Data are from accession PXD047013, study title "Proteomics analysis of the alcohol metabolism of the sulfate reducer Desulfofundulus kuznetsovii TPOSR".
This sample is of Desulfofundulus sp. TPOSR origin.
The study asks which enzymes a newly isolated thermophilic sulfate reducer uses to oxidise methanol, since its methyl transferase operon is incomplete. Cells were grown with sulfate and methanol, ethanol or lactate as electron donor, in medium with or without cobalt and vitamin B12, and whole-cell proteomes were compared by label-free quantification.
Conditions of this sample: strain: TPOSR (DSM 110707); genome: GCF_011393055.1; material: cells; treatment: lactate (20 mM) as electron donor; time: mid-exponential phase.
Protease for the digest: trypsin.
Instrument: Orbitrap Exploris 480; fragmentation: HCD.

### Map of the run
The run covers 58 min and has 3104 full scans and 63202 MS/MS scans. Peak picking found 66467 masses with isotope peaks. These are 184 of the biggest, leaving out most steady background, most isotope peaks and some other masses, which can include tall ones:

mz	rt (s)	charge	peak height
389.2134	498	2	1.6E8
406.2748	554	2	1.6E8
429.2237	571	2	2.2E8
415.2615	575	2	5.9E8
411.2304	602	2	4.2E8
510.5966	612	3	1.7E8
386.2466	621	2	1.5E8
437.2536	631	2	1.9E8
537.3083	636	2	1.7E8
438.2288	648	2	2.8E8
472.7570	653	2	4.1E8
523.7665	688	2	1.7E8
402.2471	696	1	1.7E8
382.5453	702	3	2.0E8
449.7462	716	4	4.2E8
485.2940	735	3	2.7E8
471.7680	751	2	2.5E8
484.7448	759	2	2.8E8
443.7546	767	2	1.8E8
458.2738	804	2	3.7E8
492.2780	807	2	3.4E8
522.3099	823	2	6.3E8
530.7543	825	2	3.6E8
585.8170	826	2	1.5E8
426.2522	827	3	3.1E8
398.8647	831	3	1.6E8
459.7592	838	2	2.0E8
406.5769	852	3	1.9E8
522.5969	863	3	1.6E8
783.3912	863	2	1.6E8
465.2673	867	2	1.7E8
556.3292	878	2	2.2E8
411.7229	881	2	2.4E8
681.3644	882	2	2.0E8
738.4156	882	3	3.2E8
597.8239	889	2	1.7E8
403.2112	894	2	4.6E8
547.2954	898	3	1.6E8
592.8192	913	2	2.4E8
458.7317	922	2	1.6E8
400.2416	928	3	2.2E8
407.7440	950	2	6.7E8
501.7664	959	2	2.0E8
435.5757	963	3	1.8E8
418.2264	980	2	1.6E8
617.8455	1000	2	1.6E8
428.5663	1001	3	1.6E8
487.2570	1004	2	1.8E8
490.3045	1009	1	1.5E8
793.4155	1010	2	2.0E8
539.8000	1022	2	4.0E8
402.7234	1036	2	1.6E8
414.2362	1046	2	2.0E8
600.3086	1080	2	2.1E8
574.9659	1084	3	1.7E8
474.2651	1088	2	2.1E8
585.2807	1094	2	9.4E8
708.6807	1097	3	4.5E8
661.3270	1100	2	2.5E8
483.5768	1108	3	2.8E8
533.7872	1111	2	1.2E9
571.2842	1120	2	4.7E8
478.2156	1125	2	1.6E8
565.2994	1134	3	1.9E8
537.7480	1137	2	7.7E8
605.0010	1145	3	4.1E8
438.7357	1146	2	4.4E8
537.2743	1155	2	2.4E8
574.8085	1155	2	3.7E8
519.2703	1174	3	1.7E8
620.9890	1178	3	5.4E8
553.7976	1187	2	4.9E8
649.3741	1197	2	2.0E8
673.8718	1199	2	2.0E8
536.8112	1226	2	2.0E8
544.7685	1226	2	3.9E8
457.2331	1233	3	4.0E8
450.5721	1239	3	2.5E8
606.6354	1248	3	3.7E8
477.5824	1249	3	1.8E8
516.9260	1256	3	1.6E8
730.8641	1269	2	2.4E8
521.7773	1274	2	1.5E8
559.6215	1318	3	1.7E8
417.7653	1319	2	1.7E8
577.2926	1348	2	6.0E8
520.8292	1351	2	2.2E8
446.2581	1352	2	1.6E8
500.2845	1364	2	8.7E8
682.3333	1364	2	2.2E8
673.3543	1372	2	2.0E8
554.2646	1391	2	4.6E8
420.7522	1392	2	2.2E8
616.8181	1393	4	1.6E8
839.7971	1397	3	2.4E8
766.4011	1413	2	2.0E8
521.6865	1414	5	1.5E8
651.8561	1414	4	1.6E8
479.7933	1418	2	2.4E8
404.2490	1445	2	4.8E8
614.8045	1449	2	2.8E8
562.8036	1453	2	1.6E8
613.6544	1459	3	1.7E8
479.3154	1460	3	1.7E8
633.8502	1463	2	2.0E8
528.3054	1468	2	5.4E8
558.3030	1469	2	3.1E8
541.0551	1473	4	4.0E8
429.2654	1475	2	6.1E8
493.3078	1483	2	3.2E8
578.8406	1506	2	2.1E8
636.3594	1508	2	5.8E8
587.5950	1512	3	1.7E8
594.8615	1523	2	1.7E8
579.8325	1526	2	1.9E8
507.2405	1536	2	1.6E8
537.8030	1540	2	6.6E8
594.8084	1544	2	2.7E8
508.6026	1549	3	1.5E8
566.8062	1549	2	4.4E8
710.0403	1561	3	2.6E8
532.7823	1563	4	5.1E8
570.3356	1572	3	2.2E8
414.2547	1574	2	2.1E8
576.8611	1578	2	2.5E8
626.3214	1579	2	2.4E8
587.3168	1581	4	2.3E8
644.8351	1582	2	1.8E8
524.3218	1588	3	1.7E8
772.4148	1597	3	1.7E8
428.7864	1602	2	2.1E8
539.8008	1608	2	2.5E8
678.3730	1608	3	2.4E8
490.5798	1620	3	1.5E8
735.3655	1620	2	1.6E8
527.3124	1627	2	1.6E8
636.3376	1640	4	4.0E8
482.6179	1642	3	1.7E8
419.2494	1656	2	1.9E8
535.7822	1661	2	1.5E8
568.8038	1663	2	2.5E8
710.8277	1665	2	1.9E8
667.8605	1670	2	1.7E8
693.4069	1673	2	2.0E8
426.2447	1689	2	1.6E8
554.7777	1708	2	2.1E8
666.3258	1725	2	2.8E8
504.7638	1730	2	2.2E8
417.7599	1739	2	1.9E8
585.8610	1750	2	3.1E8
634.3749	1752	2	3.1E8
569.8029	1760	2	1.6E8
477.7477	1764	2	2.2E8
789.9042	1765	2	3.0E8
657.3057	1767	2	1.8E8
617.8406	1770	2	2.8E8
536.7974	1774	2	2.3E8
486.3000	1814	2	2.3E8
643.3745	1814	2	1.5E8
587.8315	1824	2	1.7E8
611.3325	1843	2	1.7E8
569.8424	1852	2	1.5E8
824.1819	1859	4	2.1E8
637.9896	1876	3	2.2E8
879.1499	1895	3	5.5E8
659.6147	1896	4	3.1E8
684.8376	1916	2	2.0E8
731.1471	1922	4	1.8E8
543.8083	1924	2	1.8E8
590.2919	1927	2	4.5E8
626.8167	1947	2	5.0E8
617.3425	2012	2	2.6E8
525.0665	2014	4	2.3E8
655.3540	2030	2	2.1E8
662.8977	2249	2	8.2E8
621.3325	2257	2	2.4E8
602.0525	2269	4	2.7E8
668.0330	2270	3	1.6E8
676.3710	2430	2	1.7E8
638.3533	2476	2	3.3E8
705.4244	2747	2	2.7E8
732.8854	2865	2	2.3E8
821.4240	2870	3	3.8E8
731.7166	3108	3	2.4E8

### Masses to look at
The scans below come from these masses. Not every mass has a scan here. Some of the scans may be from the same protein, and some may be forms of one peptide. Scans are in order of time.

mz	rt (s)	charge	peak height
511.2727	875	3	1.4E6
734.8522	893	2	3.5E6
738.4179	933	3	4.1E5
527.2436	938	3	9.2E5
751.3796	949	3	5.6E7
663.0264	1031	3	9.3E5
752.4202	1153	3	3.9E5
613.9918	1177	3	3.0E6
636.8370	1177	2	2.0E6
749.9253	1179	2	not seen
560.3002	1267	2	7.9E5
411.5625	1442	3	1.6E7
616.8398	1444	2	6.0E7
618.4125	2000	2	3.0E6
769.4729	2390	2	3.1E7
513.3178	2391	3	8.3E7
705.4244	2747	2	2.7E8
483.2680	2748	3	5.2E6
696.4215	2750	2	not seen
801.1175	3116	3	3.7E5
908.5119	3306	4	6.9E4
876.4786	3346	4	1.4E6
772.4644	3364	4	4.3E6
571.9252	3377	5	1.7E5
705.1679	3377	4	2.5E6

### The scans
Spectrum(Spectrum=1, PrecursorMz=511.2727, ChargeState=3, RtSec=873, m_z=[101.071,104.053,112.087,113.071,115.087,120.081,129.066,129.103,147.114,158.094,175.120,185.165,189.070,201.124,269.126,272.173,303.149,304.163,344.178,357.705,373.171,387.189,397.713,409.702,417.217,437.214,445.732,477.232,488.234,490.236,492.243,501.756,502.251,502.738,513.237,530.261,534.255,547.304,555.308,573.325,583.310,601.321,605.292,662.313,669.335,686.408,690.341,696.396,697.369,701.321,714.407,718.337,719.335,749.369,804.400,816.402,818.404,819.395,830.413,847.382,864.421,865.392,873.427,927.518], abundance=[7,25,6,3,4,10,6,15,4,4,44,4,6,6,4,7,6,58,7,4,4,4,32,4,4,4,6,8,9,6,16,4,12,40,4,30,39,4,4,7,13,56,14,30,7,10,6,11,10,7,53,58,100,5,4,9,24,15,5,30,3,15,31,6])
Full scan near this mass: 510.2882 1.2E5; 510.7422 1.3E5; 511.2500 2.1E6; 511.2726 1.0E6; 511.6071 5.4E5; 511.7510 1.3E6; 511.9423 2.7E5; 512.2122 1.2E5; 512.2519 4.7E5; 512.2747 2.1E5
Annotated peaks:
719.335: y8
601.321: b5
714.407: b6
534.255: y5
662.313: y7
818.404: y9
129.103: y1-H2O
605.292: y6
583.310: b5-H2O
696.396: b6-H2O
686.408: a6
488.234: b4
477.232: y4
701.321: y8-H2O
101.071: imm(Q)
573.325: a5
303.149: y6^2
927.518: b9
129.066: internal GA
409.702: y9^2
147.114: y1
373.171: y3-NH3
357.705: b6^2
387.189: b3
Top candidate: KEETIIVGGAGSQDK, probability 99%

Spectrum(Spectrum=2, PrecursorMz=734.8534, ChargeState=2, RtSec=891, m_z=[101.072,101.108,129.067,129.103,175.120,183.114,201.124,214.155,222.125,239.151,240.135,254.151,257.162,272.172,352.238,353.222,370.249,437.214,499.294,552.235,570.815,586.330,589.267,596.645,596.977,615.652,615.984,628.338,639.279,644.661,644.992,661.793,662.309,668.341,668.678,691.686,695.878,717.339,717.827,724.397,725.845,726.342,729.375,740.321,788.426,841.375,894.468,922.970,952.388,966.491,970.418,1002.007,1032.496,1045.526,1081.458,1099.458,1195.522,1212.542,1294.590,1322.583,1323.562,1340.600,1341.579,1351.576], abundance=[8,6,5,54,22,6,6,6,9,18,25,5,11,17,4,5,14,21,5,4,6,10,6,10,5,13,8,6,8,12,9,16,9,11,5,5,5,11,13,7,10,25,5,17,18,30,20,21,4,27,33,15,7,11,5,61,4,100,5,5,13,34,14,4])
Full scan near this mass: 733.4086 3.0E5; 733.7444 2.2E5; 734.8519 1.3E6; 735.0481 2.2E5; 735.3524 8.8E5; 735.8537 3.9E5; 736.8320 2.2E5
Annotated peaks:
1212.542: y10
1099.458: y9
1340.600: y11
970.418: y8
841.375: y7
240.135: b2-NH3
726.342: parent-NH3^2
175.120: y1
437.214: y3
239.151: b2-H2O
740.321: y6
661.793: y11-H2O^2
370.249: b3
1323.562: y11-NH3
257.162: b2
725.845: parent-H2O^2
101.072: imm(Q)
639.279: y5
1032.496: b9
628.338: b5
101.108: a1
1294.590: b11
1322.583: y11-H2O
729.375: b6
1081.458: y9-H2O
353.222: b3-NH3
499.294: b4
352.238: b3-H2O
1195.522: y10-NH3
552.235: y4
952.388: y8-H2O
Top candidate: KQIEETTSDFDR, probability 99%

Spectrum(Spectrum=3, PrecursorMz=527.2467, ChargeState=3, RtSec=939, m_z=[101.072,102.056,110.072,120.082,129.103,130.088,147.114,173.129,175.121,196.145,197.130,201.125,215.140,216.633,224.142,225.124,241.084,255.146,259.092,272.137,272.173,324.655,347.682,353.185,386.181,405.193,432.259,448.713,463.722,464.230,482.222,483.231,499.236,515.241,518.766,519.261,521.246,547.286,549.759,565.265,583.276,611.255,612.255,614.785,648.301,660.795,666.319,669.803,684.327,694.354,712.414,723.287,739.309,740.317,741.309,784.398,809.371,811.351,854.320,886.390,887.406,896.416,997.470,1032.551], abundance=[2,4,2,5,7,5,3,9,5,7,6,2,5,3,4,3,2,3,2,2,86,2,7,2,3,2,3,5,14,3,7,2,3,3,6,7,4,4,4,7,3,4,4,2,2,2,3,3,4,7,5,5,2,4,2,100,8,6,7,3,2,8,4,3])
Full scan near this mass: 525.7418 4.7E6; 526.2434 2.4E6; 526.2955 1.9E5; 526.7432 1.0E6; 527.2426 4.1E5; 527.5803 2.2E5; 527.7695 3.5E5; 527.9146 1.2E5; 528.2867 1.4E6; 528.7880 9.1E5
Annotated peaks:
896.416: y7
694.354: y5
482.222: b4
129.103: y1-H2O
347.682: y5^2
565.265: b5-H2O
448.713: y7^2
120.082: imm(F)
130.088: y1-NH3
521.246: parent-H2O^3
997.470: y8
549.759: y9^2
102.056: imm(E)
224.142: b2-H2O
547.286: y4
684.327: b6
216.633: y3^2
583.276: b5
147.114: y1
886.390: b8
669.803: y11^2
225.124: b2-NH3
432.259: y3
666.319: b6-H2O
499.236: y8^2
353.185: b3
405.193: y6^2
660.795: y11-H2O^2
101.072: a1
Top candidate: QIE[-18.0106]ETTSDFDREK, probability 45%; else QIEE[-18.0106]TTSDFDREK, probability 40%; else QIEET[-18.0106]TSDFDREK, probability 5%

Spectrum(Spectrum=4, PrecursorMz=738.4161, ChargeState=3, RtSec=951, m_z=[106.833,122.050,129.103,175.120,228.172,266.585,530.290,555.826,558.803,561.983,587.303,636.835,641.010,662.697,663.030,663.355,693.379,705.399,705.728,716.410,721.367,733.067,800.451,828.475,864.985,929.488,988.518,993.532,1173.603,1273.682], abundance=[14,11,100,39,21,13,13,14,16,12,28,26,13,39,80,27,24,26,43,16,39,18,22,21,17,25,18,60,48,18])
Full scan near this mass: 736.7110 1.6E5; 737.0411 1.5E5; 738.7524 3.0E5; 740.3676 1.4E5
Annotated peaks:
663.030: y19^3 M+1
993.532: y19^2
1173.603: y12
662.697: y19^3
175.120: y1
587.303: y12^2
636.835: y13^2
929.488: y18^2
693.379: y14^2
800.451: y16^2
228.172: b2
828.475: b7
988.518: y9
716.410: y6
530.290: y10^2
Top candidate: VKKEETIIVGGAGSQDKINAR, probability 99%

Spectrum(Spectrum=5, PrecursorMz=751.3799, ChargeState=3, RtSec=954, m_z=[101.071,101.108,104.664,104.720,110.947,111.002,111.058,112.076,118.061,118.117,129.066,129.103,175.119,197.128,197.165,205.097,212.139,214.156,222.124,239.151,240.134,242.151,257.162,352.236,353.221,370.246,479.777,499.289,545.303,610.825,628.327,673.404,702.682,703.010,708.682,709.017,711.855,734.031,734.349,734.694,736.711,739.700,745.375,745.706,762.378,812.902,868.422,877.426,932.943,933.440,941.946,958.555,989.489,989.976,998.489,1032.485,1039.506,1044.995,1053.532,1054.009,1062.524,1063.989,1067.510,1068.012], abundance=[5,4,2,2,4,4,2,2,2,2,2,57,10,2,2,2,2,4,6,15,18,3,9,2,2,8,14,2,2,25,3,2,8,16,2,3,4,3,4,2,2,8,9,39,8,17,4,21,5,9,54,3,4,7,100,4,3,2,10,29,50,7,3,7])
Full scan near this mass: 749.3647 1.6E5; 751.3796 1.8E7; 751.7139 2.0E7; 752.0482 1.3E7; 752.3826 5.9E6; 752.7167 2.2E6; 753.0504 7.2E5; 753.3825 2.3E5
Compared with scan 2, the neutral mass is about 783.43 Da heavier. Shared peaks include that scan's b2, b3, b4, b5, b9 and y1.
Annotated peaks:
998.489: y16^2
941.946: y15^2
1062.524: y17^2
745.706: parent-NH3^3
1054.009: y17-NH3^2
610.825: y9^2
877.426: y14^2
240.134: b2-NH3
812.902: y13^2
239.151: b2-H2O
479.777: y7^2
175.119: y1
745.375: parent-H2O^3
933.440: y15-NH3^2
257.162: b2
370.246: b3
762.378: y12^2
989.976: y16-NH3^2
101.071: imm(Q)
932.943: y15-H2O^2
214.156: internal QI-CO
711.855: y11^2
101.108: a1
1032.485: b9
989.489: y16-H2O^2
868.422: y14-H2O^2
1039.506: b17^2
242.151: internal QI
709.017: y17^3 M+1
958.555: y7
628.327: b5
353.221: b3-NH3
352.236: b3-H2O
545.303: y4
708.682: y17^3
673.404: y5
499.289: b4
Top candidate: KQIEETTSDFDREKLQER, probability 99%

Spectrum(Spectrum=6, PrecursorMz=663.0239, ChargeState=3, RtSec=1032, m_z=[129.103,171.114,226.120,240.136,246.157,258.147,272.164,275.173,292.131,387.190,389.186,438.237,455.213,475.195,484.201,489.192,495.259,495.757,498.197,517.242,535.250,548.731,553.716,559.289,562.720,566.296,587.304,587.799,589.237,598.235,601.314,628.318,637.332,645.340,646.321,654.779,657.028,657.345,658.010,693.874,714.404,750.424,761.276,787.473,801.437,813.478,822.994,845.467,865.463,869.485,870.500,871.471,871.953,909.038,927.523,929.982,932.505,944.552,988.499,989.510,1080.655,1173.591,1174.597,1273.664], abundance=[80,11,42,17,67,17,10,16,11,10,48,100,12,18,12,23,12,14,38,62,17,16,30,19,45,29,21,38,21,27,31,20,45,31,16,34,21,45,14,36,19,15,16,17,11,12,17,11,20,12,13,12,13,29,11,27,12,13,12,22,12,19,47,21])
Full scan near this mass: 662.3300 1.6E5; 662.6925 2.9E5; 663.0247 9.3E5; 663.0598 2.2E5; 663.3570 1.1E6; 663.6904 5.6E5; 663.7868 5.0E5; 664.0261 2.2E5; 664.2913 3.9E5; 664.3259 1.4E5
Compared with scan 1, the neutral mass is about 455.25 Da heavier. Recurring here: scan 1's b3, b5, b6 and b9. Moved by the same mass, divided by the ion's charge: scan 1's y5 to 989.510 (y9 here), y8 to 1174.597 (y12 here), y9 to 1273.664 (y13 here), y9^2 to 637.332 (y13^2 here).
Annotated peaks:
246.157: y2
1174.597: y12
657.345: parent-NH3^3
637.332: y13^2
587.799: y12^2
693.874: y14^2
601.314: b5
929.982: y18^2
989.510: y9
1273.664: y13
657.028: parent-H2O^3
865.463: y17^2
628.318: y13-H2O^2
559.289: y11^2
714.404: b6
258.147: b2
240.136: b2-H2O
750.424: y15^2
495.757: y9^2 M+1
870.500: b8
495.259: y9^2
871.471: b17^2
813.478: b7
845.467: y7
927.523: b9
387.190: b3
Top candidate: KEETIIVGGAGSQDKIN[+0.9840]AR, probability 90%; else KEETIIVGGAGSQ[+0.9840]DKINAR, probability 5%

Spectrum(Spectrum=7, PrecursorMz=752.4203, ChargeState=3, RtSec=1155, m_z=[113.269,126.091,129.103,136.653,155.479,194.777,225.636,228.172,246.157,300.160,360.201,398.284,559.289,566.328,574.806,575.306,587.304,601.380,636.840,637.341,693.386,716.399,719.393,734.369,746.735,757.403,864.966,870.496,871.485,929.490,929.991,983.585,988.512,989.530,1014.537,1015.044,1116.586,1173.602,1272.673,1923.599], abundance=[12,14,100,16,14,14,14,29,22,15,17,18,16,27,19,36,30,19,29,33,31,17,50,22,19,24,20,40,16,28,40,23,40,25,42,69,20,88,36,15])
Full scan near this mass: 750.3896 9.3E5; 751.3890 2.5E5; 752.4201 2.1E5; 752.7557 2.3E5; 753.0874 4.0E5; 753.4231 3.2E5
Compared with scan 4, this peptide measures about 42.01 Da heavier. The peaks in common include scan 4's b2, y6, y9, y12, y12^2, y13^2, y14^2 and y18^2. Moved by the same mass, divided by the ion's charge: scan 4's b7 to 870.496, y19^2 to 1014.537.
Annotated peaks:
1173.602: y12
1015.044: y19^2 M+1
719.393: y20^3
1014.537: y19^2
870.496: b7
988.512: y9
929.991: y18^2 M+1
1272.673: y13
637.341: y13^2 M+1
693.386: y14^2
587.304: y12^2
228.172: b2
636.840: y13^2
929.490: y18^2
757.403: b6
983.585: b8
246.157: y2
1116.586: y11
864.966: y17^2
601.380: y5
746.735: parent-NH3^3
398.284: b3
716.399: y6
360.201: y3
126.091: imm(K(ac)-NH3)
Top candidate: VKK[+42.0106]EETIIVGGAGSQDKINAR, probability 98%

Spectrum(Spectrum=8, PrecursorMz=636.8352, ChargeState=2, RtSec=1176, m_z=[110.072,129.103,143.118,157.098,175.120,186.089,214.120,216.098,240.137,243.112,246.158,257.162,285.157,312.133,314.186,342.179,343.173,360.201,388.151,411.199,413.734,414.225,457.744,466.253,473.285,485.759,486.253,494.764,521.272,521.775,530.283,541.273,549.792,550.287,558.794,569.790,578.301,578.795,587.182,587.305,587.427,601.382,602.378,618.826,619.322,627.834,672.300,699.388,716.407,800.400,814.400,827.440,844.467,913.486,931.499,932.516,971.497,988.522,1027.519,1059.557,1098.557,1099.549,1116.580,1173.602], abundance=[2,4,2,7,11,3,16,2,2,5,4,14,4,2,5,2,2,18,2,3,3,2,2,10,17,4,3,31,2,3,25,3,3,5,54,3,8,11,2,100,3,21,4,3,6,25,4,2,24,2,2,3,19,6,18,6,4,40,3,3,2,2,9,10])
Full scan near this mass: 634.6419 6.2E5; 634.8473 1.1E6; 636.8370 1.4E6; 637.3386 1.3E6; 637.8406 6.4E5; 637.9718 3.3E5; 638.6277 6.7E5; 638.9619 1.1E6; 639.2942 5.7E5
Relative to scan 4, this peptide measures about 940.57 Da lighter. Recurring here: scan 4's y1, y6, y9, y10^2, y12 and y12^2.
Annotated peaks:
587.305: y12^2
558.794: y11^2
988.522: y9
494.764: y9^2
627.834: parent-H2O^2
530.283: y10^2
716.407: y6
601.382: y5
844.467: y7
931.499: y8
360.201: y3
473.285: y4
214.120: b3
257.162: a4
578.795: y12-NH3^2
175.120: y1
1173.602: y12
466.253: y8^2
1116.580: y11
578.301: y12-H2O^2
157.098: b2
913.486: b10
314.186: a5
243.112: internal GGAG
285.157: b4
246.158: y2
129.103: a2
971.497: y9-NH3
485.759: y9-H2O^2
672.300: b8
1059.557: y10
541.273: b12-NH3^2
411.199: b6-H2O
521.775: y10-NH3^2
413.734: y7-H2O^2
549.792: y11-H2O^2
186.089: internal NA
1027.519: b11
486.253: y9-NH3^2
827.440: y7-NH3
388.151: internal GSQD
1099.549: y11-NH3
800.400: b9
216.098: internal SQ
342.179: b5
1098.557: b12
343.173: y3-NH3
457.744: y8-NH3^2
521.272: y10-H2O^2
414.225: y7-NH3^2
699.388: y6-NH3
Top candidate: VGGAGSQDKINAR, probability 90%

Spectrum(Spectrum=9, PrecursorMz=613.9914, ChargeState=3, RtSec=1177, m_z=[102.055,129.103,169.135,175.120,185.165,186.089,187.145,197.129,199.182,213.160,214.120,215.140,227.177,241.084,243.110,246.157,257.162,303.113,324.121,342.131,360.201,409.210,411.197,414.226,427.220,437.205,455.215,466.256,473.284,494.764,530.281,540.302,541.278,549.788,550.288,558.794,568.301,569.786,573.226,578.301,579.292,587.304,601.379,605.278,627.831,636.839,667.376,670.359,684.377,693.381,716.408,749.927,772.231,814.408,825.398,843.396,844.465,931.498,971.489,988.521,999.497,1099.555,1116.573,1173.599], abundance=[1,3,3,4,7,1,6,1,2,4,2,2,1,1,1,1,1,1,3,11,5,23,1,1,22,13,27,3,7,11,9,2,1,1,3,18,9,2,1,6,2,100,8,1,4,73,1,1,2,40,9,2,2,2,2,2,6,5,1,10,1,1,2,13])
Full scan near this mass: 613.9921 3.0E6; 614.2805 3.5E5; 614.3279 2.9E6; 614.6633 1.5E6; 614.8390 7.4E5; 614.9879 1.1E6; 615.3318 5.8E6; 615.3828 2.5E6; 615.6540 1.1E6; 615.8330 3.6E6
Annotated peaks:
587.304: y12^2
636.839: y13^2
693.381: y14^2
455.215: b4
427.220: a4
558.794: y11^2
437.205: b4-H2O
1173.599: y12
494.764: y9^2
342.131: b3
988.521: y9
568.301: b5
530.281: y10^2
716.408: y6
601.379: y5
185.165: internal IV-CO
473.284: y4
844.465: y7
578.301: y12-H2O^2
360.201: y3
931.498: y8
175.120: y1
627.831: y13-H2O^2
213.160: internal IV
466.256: y8^2
169.135: internal T[-18.0106]I-CO
550.288: b5-H2O
324.121: b3-H2O
214.120: internal VGG
749.927: y15^2
684.377: y14-H2O^2
1116.573: y11
540.302: a5
199.182: internal II-CO
102.055: a1
241.084: b2-H2O
414.226: y7-NH3^2
246.157: y2
197.129: internal T[-18.0106]I
186.089: internal NA
227.177: internal II
971.489: y9-NH3
549.788: y11-H2O^2
243.110: internal GGAG
1099.555: y11-NH3
667.376: b6
Top candidate: EET[-18.0106]IIVGGAGSQDKINAR, probability 40%; else EE[-18.0106]TIIVGGAGSQDKINAR, probability 25%; else E[-18.0106]ETIIVGGAGSQDKINAR, probability 25%

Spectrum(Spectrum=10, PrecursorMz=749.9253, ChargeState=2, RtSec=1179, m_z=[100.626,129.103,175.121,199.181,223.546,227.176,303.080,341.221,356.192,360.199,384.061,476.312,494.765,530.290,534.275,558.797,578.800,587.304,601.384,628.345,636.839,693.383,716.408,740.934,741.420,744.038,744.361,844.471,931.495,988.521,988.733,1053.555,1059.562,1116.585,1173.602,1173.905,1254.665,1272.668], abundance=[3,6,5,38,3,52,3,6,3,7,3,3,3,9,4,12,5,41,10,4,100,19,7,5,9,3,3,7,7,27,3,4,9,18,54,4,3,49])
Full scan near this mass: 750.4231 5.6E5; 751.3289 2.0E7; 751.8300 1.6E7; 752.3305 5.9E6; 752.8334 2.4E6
Compared with scan 8, the neutral mass is about 226.18 Da heavier. The peaks in common include that scan's y9, y9^2, y10, y10^2, y11, y11^2, y12 and y12^2.
Annotated peaks:
636.839: y13^2
1173.602: y12
227.176: b2
1272.668: y13
587.304: y12^2
199.181: a2
988.521: y9
693.383: y14^2
1116.585: y11
558.797: y11^2
601.384: y5
1059.562: y10
741.420: parent-NH3^2
530.290: y10^2
360.199: y3
931.495: y8
716.408: y6
844.471: y7
175.121: y1
578.800: y12-NH3^2
494.765: y9^2
1254.665: y13-H2O
Top candidate: IIVGGAGSQDKINAR, probability 99%

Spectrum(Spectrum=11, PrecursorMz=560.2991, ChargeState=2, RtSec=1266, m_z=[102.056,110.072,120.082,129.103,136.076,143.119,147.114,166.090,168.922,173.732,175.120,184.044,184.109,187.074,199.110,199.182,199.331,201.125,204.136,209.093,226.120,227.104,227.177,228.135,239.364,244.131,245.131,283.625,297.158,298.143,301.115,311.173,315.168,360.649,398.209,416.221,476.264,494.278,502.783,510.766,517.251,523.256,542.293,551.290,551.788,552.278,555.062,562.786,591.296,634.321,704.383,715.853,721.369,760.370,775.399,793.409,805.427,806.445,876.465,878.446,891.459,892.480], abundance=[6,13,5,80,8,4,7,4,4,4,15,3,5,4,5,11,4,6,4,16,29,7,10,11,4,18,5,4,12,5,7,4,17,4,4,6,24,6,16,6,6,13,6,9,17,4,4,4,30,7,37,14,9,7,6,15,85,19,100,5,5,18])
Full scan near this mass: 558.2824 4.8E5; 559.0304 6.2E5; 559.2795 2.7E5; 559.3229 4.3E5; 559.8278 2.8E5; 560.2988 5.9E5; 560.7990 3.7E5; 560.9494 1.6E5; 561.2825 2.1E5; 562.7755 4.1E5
Annotated peaks:
876.465: y8
805.427: y7
704.383: y6
591.296: y5
226.120: b2-H2O
476.264: y4
244.131: b2
551.788: parent-NH3^2
315.168: b3
502.783: y9^2
175.120: y1
297.158: b3-H2O
551.290: parent-H2O^2
227.104: b2-NH3
416.221: b4
494.278: y9-NH3^2
245.131: internal ML
298.143: b3-NH3
398.209: b4-H2O
Top candidate: DKATIDMLGR, probability 99%

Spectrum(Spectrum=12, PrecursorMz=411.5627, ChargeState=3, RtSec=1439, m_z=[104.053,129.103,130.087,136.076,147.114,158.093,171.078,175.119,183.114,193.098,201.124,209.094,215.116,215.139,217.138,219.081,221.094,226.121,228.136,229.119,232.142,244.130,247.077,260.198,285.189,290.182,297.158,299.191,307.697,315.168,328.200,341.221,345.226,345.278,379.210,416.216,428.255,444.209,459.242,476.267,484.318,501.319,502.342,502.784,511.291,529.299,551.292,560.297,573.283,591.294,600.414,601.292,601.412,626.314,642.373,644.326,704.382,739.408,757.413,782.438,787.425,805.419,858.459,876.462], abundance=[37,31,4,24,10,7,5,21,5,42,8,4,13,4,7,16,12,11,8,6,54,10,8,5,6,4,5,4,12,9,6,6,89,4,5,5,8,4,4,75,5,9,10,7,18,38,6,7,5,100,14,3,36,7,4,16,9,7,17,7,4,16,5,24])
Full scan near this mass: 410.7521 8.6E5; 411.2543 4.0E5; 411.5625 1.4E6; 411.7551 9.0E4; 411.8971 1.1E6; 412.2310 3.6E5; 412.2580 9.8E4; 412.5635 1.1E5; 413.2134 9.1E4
Relative to scan 11, the neutral mass is about 113.08 Da heavier. Shared peaks include scan 11's y1, y4, y5, y6, y7, y8 and y9^2. Shifted by that mass: that scan's b3 to 428.255 (b4 here), b4 to 529.299 (b5 here).
Annotated peaks:
591.294: y5
345.226: y3
476.267: y4
232.142: y2
529.299: b5
104.053: imm(M)
876.462: y8
175.119: y1
511.291: b5-H2O
757.413: b7
805.419: y7
219.081: internal DM-CO
215.116: y2-NH3
244.130: internal DK
704.382: y6
315.168: internal DKA
428.255: b4
201.124: a2
247.077: internal DM
560.297: y10^2
739.408: b7-H2O
502.784: y9^2
158.093: y1-NH3
328.200: y3-NH3
229.119: b2
551.292: y10-H2O^2
379.210: b7^2
416.216: internal DKAT
573.283: y5-H2O
858.459: y8-H2O
459.242: y4-NH3
215.139: internal TI
Top candidate: LDKATIDMLGR, probability 99%

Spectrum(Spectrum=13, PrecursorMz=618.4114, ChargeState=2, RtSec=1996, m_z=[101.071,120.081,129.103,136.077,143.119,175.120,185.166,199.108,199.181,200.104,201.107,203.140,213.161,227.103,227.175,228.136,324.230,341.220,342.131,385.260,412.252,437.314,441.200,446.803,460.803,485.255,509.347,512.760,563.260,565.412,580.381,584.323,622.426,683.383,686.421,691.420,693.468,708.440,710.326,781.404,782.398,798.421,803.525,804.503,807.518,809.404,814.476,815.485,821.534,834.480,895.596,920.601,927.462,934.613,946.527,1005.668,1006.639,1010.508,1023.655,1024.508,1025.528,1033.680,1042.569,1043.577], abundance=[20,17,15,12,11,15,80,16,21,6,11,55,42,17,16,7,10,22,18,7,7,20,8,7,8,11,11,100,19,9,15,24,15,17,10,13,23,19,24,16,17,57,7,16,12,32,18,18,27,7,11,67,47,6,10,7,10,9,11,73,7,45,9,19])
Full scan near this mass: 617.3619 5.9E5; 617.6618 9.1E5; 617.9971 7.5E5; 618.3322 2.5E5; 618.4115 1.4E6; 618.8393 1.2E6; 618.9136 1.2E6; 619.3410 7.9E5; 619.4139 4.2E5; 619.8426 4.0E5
Annotated peaks:
185.166: a2
920.601: b9
203.140: y2
1033.680: b10
213.161: b2
341.220: b3
101.071: imm(Q)
437.314: internal PLLI
807.518: b8
1023.655: y10
895.596: y9
1006.639: y10-NH3
324.230: internal PLL
460.803: b9^2
412.252: b4
Top candidate: IVQAGKPLLIIA, probability 99%

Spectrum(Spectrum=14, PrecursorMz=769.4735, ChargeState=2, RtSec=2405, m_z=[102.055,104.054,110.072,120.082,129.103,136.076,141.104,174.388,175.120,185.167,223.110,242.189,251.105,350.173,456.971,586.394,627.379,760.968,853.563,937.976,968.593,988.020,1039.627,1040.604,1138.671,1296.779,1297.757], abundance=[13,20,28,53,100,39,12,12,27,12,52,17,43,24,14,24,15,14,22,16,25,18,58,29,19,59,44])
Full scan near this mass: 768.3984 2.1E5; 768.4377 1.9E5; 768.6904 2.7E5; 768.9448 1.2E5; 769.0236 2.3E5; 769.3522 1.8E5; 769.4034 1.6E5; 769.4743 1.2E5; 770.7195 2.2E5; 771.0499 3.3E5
Annotated peaks:
1296.779: y12
1039.627: y9
175.120: y1
968.593: y8
853.563: y7
1138.671: y10
242.189: b2
627.379: y5
760.968: parent-NH3^2
102.055: imm(E)
Top candidate: KISAVADLLPILER, probability 99%

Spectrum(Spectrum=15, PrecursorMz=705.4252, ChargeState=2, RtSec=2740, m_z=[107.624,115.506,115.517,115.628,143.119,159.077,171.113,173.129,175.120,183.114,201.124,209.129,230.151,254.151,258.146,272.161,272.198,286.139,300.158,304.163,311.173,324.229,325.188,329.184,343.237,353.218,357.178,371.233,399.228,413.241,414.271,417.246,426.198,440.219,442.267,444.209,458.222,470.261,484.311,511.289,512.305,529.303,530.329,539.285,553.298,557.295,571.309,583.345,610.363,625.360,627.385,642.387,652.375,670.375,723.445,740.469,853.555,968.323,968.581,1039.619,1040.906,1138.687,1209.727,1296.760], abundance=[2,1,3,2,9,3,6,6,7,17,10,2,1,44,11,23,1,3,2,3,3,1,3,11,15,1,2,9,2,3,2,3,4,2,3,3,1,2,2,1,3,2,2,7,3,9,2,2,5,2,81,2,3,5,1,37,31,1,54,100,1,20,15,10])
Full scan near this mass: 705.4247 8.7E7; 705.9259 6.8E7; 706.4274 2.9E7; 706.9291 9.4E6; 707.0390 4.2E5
Compared with scan 14, the neutral mass is about 128.10 Da lighter. Shared peaks include that scan's y1, y5, y7, y8, y9, y10 and y12.
Annotated peaks:
1039.619: y9
627.385: y5
968.581: y8
254.151: b3-H2O
740.469: y6
853.555: y7
272.161: b3
1138.687: y10
183.114: b2-H2O
343.237: a4
1209.727: y11
258.146: internal SAV
329.184: internal SAVA
201.124: b2
1296.760: y12
143.119: internal AV-CO
371.233: b4
557.295: b6
175.120: y1
539.285: b6-H2O
171.113: internal AV
173.129: a2
670.375: b7
610.363: y5-NH3
286.139: internal VAD
652.375: b7-H2O
304.163: y2
417.246: y3
159.077: internal SA
413.241: internal ADLL
442.267: b5
300.158: internal ADL
357.178: internal AVAD
414.271: a5
642.387: a7
529.303: a6
399.228: internal VADL
530.329: y4
324.229: internal LLP
353.218: b4-H2O
723.445: y6-NH3
Top candidate: ISAVADLLPILER, probability 99%

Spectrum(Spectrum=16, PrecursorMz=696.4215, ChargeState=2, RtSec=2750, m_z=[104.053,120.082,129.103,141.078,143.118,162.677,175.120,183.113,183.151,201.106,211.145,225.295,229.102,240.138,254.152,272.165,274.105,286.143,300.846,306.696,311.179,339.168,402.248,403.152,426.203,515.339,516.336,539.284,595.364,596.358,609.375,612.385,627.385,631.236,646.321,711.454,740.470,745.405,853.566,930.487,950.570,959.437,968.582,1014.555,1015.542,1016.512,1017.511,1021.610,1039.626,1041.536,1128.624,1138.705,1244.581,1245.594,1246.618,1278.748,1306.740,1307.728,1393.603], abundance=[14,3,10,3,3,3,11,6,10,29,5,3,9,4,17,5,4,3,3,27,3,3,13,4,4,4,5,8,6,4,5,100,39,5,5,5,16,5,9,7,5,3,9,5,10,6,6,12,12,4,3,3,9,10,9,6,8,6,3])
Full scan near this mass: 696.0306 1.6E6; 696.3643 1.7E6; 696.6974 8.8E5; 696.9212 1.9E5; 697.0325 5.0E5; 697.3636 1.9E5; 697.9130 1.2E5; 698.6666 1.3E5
Against scan 15, this peptide measures about 18.01 Da lighter. Shared peaks include that scan's b3, y1, y5 and y6. Shifted by that mass: scan 15's b6 to 539.284, y8 to 950.570, y9 to 1021.610, y12 to 1278.748.
Annotated peaks:
627.385: y5
254.152: b3-H2O
740.470: y6
1021.610: y9
175.120: y1
539.284: b6
1278.748: y12
183.113: b2-H2O
609.375: y5-H2O
950.570: y8
272.165: b3
596.358: y11^2
339.168: internal AVAD[-18.0106]
Top candidate: ISAVAD[-18.0106]LLPILER, probability 70%; else IS[-18.0106]AVADLLPILER, probability 15%

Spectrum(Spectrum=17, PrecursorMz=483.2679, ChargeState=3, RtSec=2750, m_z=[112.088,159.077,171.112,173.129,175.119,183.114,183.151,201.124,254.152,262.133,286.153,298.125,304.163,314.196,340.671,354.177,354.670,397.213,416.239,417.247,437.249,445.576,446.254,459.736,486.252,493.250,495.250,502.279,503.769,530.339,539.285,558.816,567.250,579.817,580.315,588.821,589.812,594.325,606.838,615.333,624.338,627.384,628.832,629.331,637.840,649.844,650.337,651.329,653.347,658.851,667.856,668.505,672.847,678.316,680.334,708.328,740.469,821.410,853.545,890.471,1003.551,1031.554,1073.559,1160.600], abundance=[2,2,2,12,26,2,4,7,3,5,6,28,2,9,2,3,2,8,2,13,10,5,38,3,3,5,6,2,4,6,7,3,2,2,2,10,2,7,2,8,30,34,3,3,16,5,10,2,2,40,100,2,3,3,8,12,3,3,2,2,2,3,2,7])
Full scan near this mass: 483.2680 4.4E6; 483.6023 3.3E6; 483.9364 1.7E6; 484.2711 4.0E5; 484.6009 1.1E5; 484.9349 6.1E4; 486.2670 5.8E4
Against scan 15, the neutral mass is about 37.95 Da heavier. The peaks in common include scan 15's b2, y1, y2, y3, y5, y6 and y7. Shifted by that mass: that scan's b7 to 708.328.
Annotated peaks:
667.856: y12^2
658.851: y12-H2O^2
627.384: y5
624.338: y11^2
175.119: y1
417.247: y3
708.328: b7
173.129: a2
588.821: y10^2
314.196: y5^2
615.333: y11-H2O^2
680.334: a7
539.285: y9^2
201.124: b2
286.153: y2-H2O
495.250: y8-NH3^2
445.576: y12^3
503.769: y8^2
1031.554: b10
254.152: b3-H2O
740.469: y6
821.410: b8
183.114: b2-H2O
1003.551: a10
112.088: imm(R-NH3)
580.315: y10-H2O^2 M+1
579.817: y10-H2O^2
853.545: y7
304.163: y2
171.112: internal AV
159.077: internal SA
Top candidate: ISAVADLLPILER with a calcium ion in place of two protons (+37.947 Da) (unlocalised), probability 90%

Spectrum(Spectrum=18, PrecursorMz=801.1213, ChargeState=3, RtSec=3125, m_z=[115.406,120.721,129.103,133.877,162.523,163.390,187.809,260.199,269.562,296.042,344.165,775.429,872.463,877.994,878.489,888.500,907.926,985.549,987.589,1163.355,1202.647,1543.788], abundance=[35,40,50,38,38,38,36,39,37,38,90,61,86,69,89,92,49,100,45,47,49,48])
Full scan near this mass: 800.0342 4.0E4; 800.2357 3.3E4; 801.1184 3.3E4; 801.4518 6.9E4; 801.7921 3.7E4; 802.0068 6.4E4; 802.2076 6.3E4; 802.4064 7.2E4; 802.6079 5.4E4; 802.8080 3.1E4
Annotated peaks:
985.549: b9
888.500: y8
872.463: b8
775.429: y7
129.103: y1-H2O
987.589: y9
260.199: y2
Top candidate: KAMLEDIAILTGGTVISEELGLK, probability 90%

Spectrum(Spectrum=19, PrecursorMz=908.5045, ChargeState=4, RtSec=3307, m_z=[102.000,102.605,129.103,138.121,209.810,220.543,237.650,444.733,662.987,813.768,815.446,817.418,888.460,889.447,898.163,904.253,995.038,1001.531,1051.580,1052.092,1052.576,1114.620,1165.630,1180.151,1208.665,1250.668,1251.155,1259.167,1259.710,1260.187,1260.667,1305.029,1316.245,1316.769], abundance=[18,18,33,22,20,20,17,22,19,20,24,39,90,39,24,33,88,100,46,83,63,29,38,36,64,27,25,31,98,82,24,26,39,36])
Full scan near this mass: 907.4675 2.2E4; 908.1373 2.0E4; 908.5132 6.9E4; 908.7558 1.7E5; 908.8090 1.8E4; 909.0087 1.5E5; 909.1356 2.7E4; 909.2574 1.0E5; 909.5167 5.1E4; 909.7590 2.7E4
Annotated peaks:
1001.531: b9
888.460: b8
995.038: y18^2
1208.665: y23^2
1052.576: b30^3
1051.580: y19^2
817.418: b7
1180.151: y22^2
904.253: parent-NH3^4
1259.167: y24^2
1114.620: b10
1250.668: y24-NH3^2
444.733: b8^2
Top candidate: KAM[+15.9949]LEDIAILTGGTVISEELGLKLDKATIDMLGR, probability 90%

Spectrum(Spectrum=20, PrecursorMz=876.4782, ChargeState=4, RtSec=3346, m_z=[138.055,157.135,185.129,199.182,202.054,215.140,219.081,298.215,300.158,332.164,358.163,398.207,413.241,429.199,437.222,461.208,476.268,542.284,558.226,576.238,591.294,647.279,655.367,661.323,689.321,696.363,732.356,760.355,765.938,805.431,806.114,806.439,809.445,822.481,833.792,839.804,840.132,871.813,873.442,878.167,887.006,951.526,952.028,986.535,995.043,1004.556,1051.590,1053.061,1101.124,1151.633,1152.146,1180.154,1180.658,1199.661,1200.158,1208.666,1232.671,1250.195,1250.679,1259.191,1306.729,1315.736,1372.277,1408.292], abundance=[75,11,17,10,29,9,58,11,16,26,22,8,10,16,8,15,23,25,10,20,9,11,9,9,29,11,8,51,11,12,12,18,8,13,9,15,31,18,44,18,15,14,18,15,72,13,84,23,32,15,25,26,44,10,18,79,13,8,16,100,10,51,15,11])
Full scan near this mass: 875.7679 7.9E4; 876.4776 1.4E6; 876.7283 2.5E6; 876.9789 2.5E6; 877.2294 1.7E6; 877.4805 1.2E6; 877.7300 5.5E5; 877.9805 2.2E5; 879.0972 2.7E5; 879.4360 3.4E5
Relative to scan 19, the neutral mass is about 128.11 Da lighter. The peaks in common include that scan's y18^2, y19^2, y22^2, y23^2 and y24^2. Moved by the same mass: scan 19's b7 to 689.321 (b6 here), b8 to 760.355 (b7 here), b9 to 873.442 (b8 here), b10 to 986.535 (b9 here).
Annotated peaks:
1259.191: y24^2
1051.590: y19^2
1208.666: y23^2
995.043: y18^2
219.081: b2
1315.736: y25^2
760.355: b7
1180.658: y22^2 M+1
873.442: b8
1101.124: y20^2
840.132: y24^3 M+1
689.321: b6
332.164: b3
1180.154: y22^2
476.268: y4
358.163: internal LED
576.238: b5
1200.158: y23-NH3^2
952.028: y17^2 M+1
185.129: internal IA
429.199: internal EDIA
1250.679: y24-NH3^2
300.158: internal DIA
887.006: y16^2
839.804: y24^3
461.208: b4
986.535: b9
1151.633: y21^2
1372.277: y26^2
951.526: y17^2
1232.671: y11
822.481: y15^2
1004.556: y9
806.114: y23^3
805.431: y7
298.215: internal IAI
765.938: y14^2
696.363: b7-CH4SO
157.135: internal IA-CO
1306.729: y25-H2O^2
558.226: b5-H2O
1199.661: y23-H2O^2
413.241: internal DIAI
591.294: y5
215.140: internal LT
661.323: a6
809.445: b8-CH4SO
1250.195: y24-H2O^2
Top candidate: AM[+15.9949]LEDIAILTGGTVISEELGLKLDKATIDMLGR, probability 99%

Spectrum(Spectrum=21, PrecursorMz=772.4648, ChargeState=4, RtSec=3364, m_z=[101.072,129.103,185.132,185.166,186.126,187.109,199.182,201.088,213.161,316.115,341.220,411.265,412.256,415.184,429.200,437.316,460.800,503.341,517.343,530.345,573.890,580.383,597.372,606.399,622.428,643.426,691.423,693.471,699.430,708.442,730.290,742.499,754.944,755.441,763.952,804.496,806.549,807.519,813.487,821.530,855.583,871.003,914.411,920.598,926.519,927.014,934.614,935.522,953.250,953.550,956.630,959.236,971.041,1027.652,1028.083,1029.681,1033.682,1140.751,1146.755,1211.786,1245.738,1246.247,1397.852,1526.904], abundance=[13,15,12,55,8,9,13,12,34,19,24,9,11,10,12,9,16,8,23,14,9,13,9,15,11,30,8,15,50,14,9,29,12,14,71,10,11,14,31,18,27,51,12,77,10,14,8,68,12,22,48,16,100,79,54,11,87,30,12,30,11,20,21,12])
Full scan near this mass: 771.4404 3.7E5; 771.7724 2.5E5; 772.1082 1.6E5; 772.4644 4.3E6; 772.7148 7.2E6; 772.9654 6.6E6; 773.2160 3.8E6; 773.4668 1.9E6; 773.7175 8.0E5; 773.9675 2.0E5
Against scan 13, this peptide measures about 1851.02 Da heavier. The peaks in common include scan 13's b2, b3, b4, b8, b9, b9^2 and b10.
Annotated peaks:
971.041: y18^2
1033.682: b10
1027.652: y9
920.598: b9
763.952: y14^2
935.522: y17^2
185.166: a2
871.003: y16^2
699.430: y13^2
956.630: y8
213.161: b2
813.487: y15^2
1140.751: y10
643.426: y5
1211.786: y11
742.499: y6
855.583: y7
341.220: b3
517.343: b10^2
1397.852: y13
1246.247: y23^2 M+1
316.115: internal AED
460.800: b9^2
606.399: y11^2
530.345: y4
807.519: b8
755.441: y14-NH3^2
927.014: y17-NH3^2
101.072: imm(Q)
201.088: internal AE
1526.904: y14
429.200: internal IAED
754.944: y14-H2O^2
1146.755: b11
412.256: b4
1245.738: y23^2
926.519: y17-H2O^2
415.184: internal AEDV
597.372: b6
437.316: internal PLLI
573.890: b11^2
186.126: internal GK
Top candidate: IVQAGKPLLIIAEDVEGEALATLVLNKLR, probability 99%

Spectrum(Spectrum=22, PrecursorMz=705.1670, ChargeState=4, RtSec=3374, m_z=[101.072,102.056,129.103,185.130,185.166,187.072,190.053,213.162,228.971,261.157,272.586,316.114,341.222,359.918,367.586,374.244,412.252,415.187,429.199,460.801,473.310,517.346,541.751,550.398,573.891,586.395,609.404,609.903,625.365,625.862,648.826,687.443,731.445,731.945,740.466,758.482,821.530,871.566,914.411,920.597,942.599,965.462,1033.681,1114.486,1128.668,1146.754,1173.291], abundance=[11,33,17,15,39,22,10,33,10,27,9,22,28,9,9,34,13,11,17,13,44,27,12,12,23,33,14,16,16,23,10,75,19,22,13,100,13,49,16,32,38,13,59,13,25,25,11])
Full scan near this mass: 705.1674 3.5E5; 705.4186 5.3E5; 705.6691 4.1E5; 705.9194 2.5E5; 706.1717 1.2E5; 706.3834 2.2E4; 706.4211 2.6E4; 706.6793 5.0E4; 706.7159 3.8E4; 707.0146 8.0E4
Against scan 21, the neutral mass is about 269.19 Da lighter. Shared peaks include that scan's b3, b4, b9, b9^2, b10, b10^2, b11 and b11^2. Shifted by that mass: scan 21's y4 to 261.157 (y2 here), y5 to 374.244 (y3 here), y6 to 473.310 (y4 here), y7 to 586.395 (y5 here), y8 to 687.443 (y6 here).
Annotated peaks:
758.482: y7
687.443: y6
1033.681: b10
871.566: y8
473.310: y4
185.166: a2
942.599: y9
374.244: y3
102.056: imm(E)
213.162: b2
586.395: y5
920.597: b9
341.222: b3
261.157: y2
517.346: b10^2
1146.754: b11
1128.668: y11
573.891: b11^2
187.072: internal EG
316.114: internal AED
731.945: b14^2 M+1
731.445: b14^2
129.103: y1-H2O
429.199: internal IAED
609.903: b12^2 M+1
185.130: internal IA
609.404: b12^2
740.466: y7-H2O
412.252: b4
460.801: b9^2
550.398: internal PLLII
415.187: internal AEDV
101.072: imm(Q)
Top candidate: IVQAGKPLLIIAEDVEGEALATLVLNK, probability 99%

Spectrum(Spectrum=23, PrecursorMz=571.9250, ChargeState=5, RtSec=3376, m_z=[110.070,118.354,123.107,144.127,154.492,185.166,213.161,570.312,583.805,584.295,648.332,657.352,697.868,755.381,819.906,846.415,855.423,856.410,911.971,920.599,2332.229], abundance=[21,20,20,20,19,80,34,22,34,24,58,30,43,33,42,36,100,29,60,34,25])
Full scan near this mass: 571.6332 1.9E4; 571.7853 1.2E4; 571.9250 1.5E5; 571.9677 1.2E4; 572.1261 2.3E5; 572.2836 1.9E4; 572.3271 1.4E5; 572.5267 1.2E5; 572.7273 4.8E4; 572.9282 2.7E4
Annotated peaks:
855.423: y16^2
185.166: a2
911.971: y17^2
648.332: y12^2
697.868: y13^2
819.906: y15^2
846.415: y16-H2O^2
213.161: b2
920.599: b9
583.805: y11^2
755.381: y14^2
Top candidate: IVQAGKPLLIIAEDVEGEALATLVLNK + a calcium ion in place of two protons (+37.947 Da) (site open), probability 40%

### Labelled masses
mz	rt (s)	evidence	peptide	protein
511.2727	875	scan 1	KEETIIVGGAGSQDK	groEL
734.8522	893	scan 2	KQIEETTSDFDR	groEL
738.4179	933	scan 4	VKKEETIIVGGAGSQDKINAR	groEL
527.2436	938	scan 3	QIE[-18.0106]ETTSDFDREK (site uncertain)	groEL
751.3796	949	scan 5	KQIEETTSDFDREKLQER	groEL
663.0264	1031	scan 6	KEETIIVGGAGSQDKIN[+0.9840]AR (site uncertain)	groEL
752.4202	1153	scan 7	VKK[+42.0106]EETIIVGGAGSQDKINAR	groEL
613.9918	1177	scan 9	EET[-18.0106]IIVGGAGSQDKINAR (site uncertain)	groEL
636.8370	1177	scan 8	VGGAGSQDKINAR	groEL
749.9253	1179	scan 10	IIVGGAGSQDKINAR	groEL
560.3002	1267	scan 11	DKATIDMLGR	groEL
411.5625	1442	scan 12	LDKATIDMLGR	groEL
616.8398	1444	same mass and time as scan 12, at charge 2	LDKATIDMLGR	groEL
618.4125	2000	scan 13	IVQAGKPLLIIA	groEL
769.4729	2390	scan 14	KISAVADLLPILER	groEL
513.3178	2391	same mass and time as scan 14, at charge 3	KISAVADLLPILER	groEL
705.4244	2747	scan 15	ISAVADLLPILER	groEL
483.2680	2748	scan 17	ISAVADLLPILER plus a calcium ion in place of two protons (+37.947 Da), site not determined	groEL
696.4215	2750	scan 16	ISAVAD[-18.0106]LLPILER (site uncertain)	groEL
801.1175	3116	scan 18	KAMLEDIAILTGGTVISEELGLK	groEL
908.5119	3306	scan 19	KAM[+15.9949]LEDIAILTGGTVISEELGLKLDKATIDMLGR	groEL
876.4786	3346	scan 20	AM[+15.9949]LEDIAILTGGTVISEELGLKLDKATIDMLGR	groEL
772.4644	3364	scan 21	IVQAGKPLLIIAEDVEGEALATLVLNKLR	groEL
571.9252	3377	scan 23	IVQAGKPLLIIAEDVEGEALATLVLNK and a calcium ion in place of two protons (+37.947 Da), position not fixed by the fragments (only a guess)	groEL, if the peptide is right
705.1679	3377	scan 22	IVQAGKPLLIIAEDVEGEALATLVLNK	groEL

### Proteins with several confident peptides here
- Scans 1, 2, 3, 4, 5, 6, 7, 8, 9, 10, 11, 12, 13, 14, 15, 16, 17, 18, 19, 20, 21 and 22: 19 peptides of Chaperonin GroEL (groEL, A0A1M6E6S5, Desulfofundulus thermosubterraneus). These scans cover residues 225-267, 285-318, 324-344 and 350-367 of its 539 residues. Scan 23 may belong here too.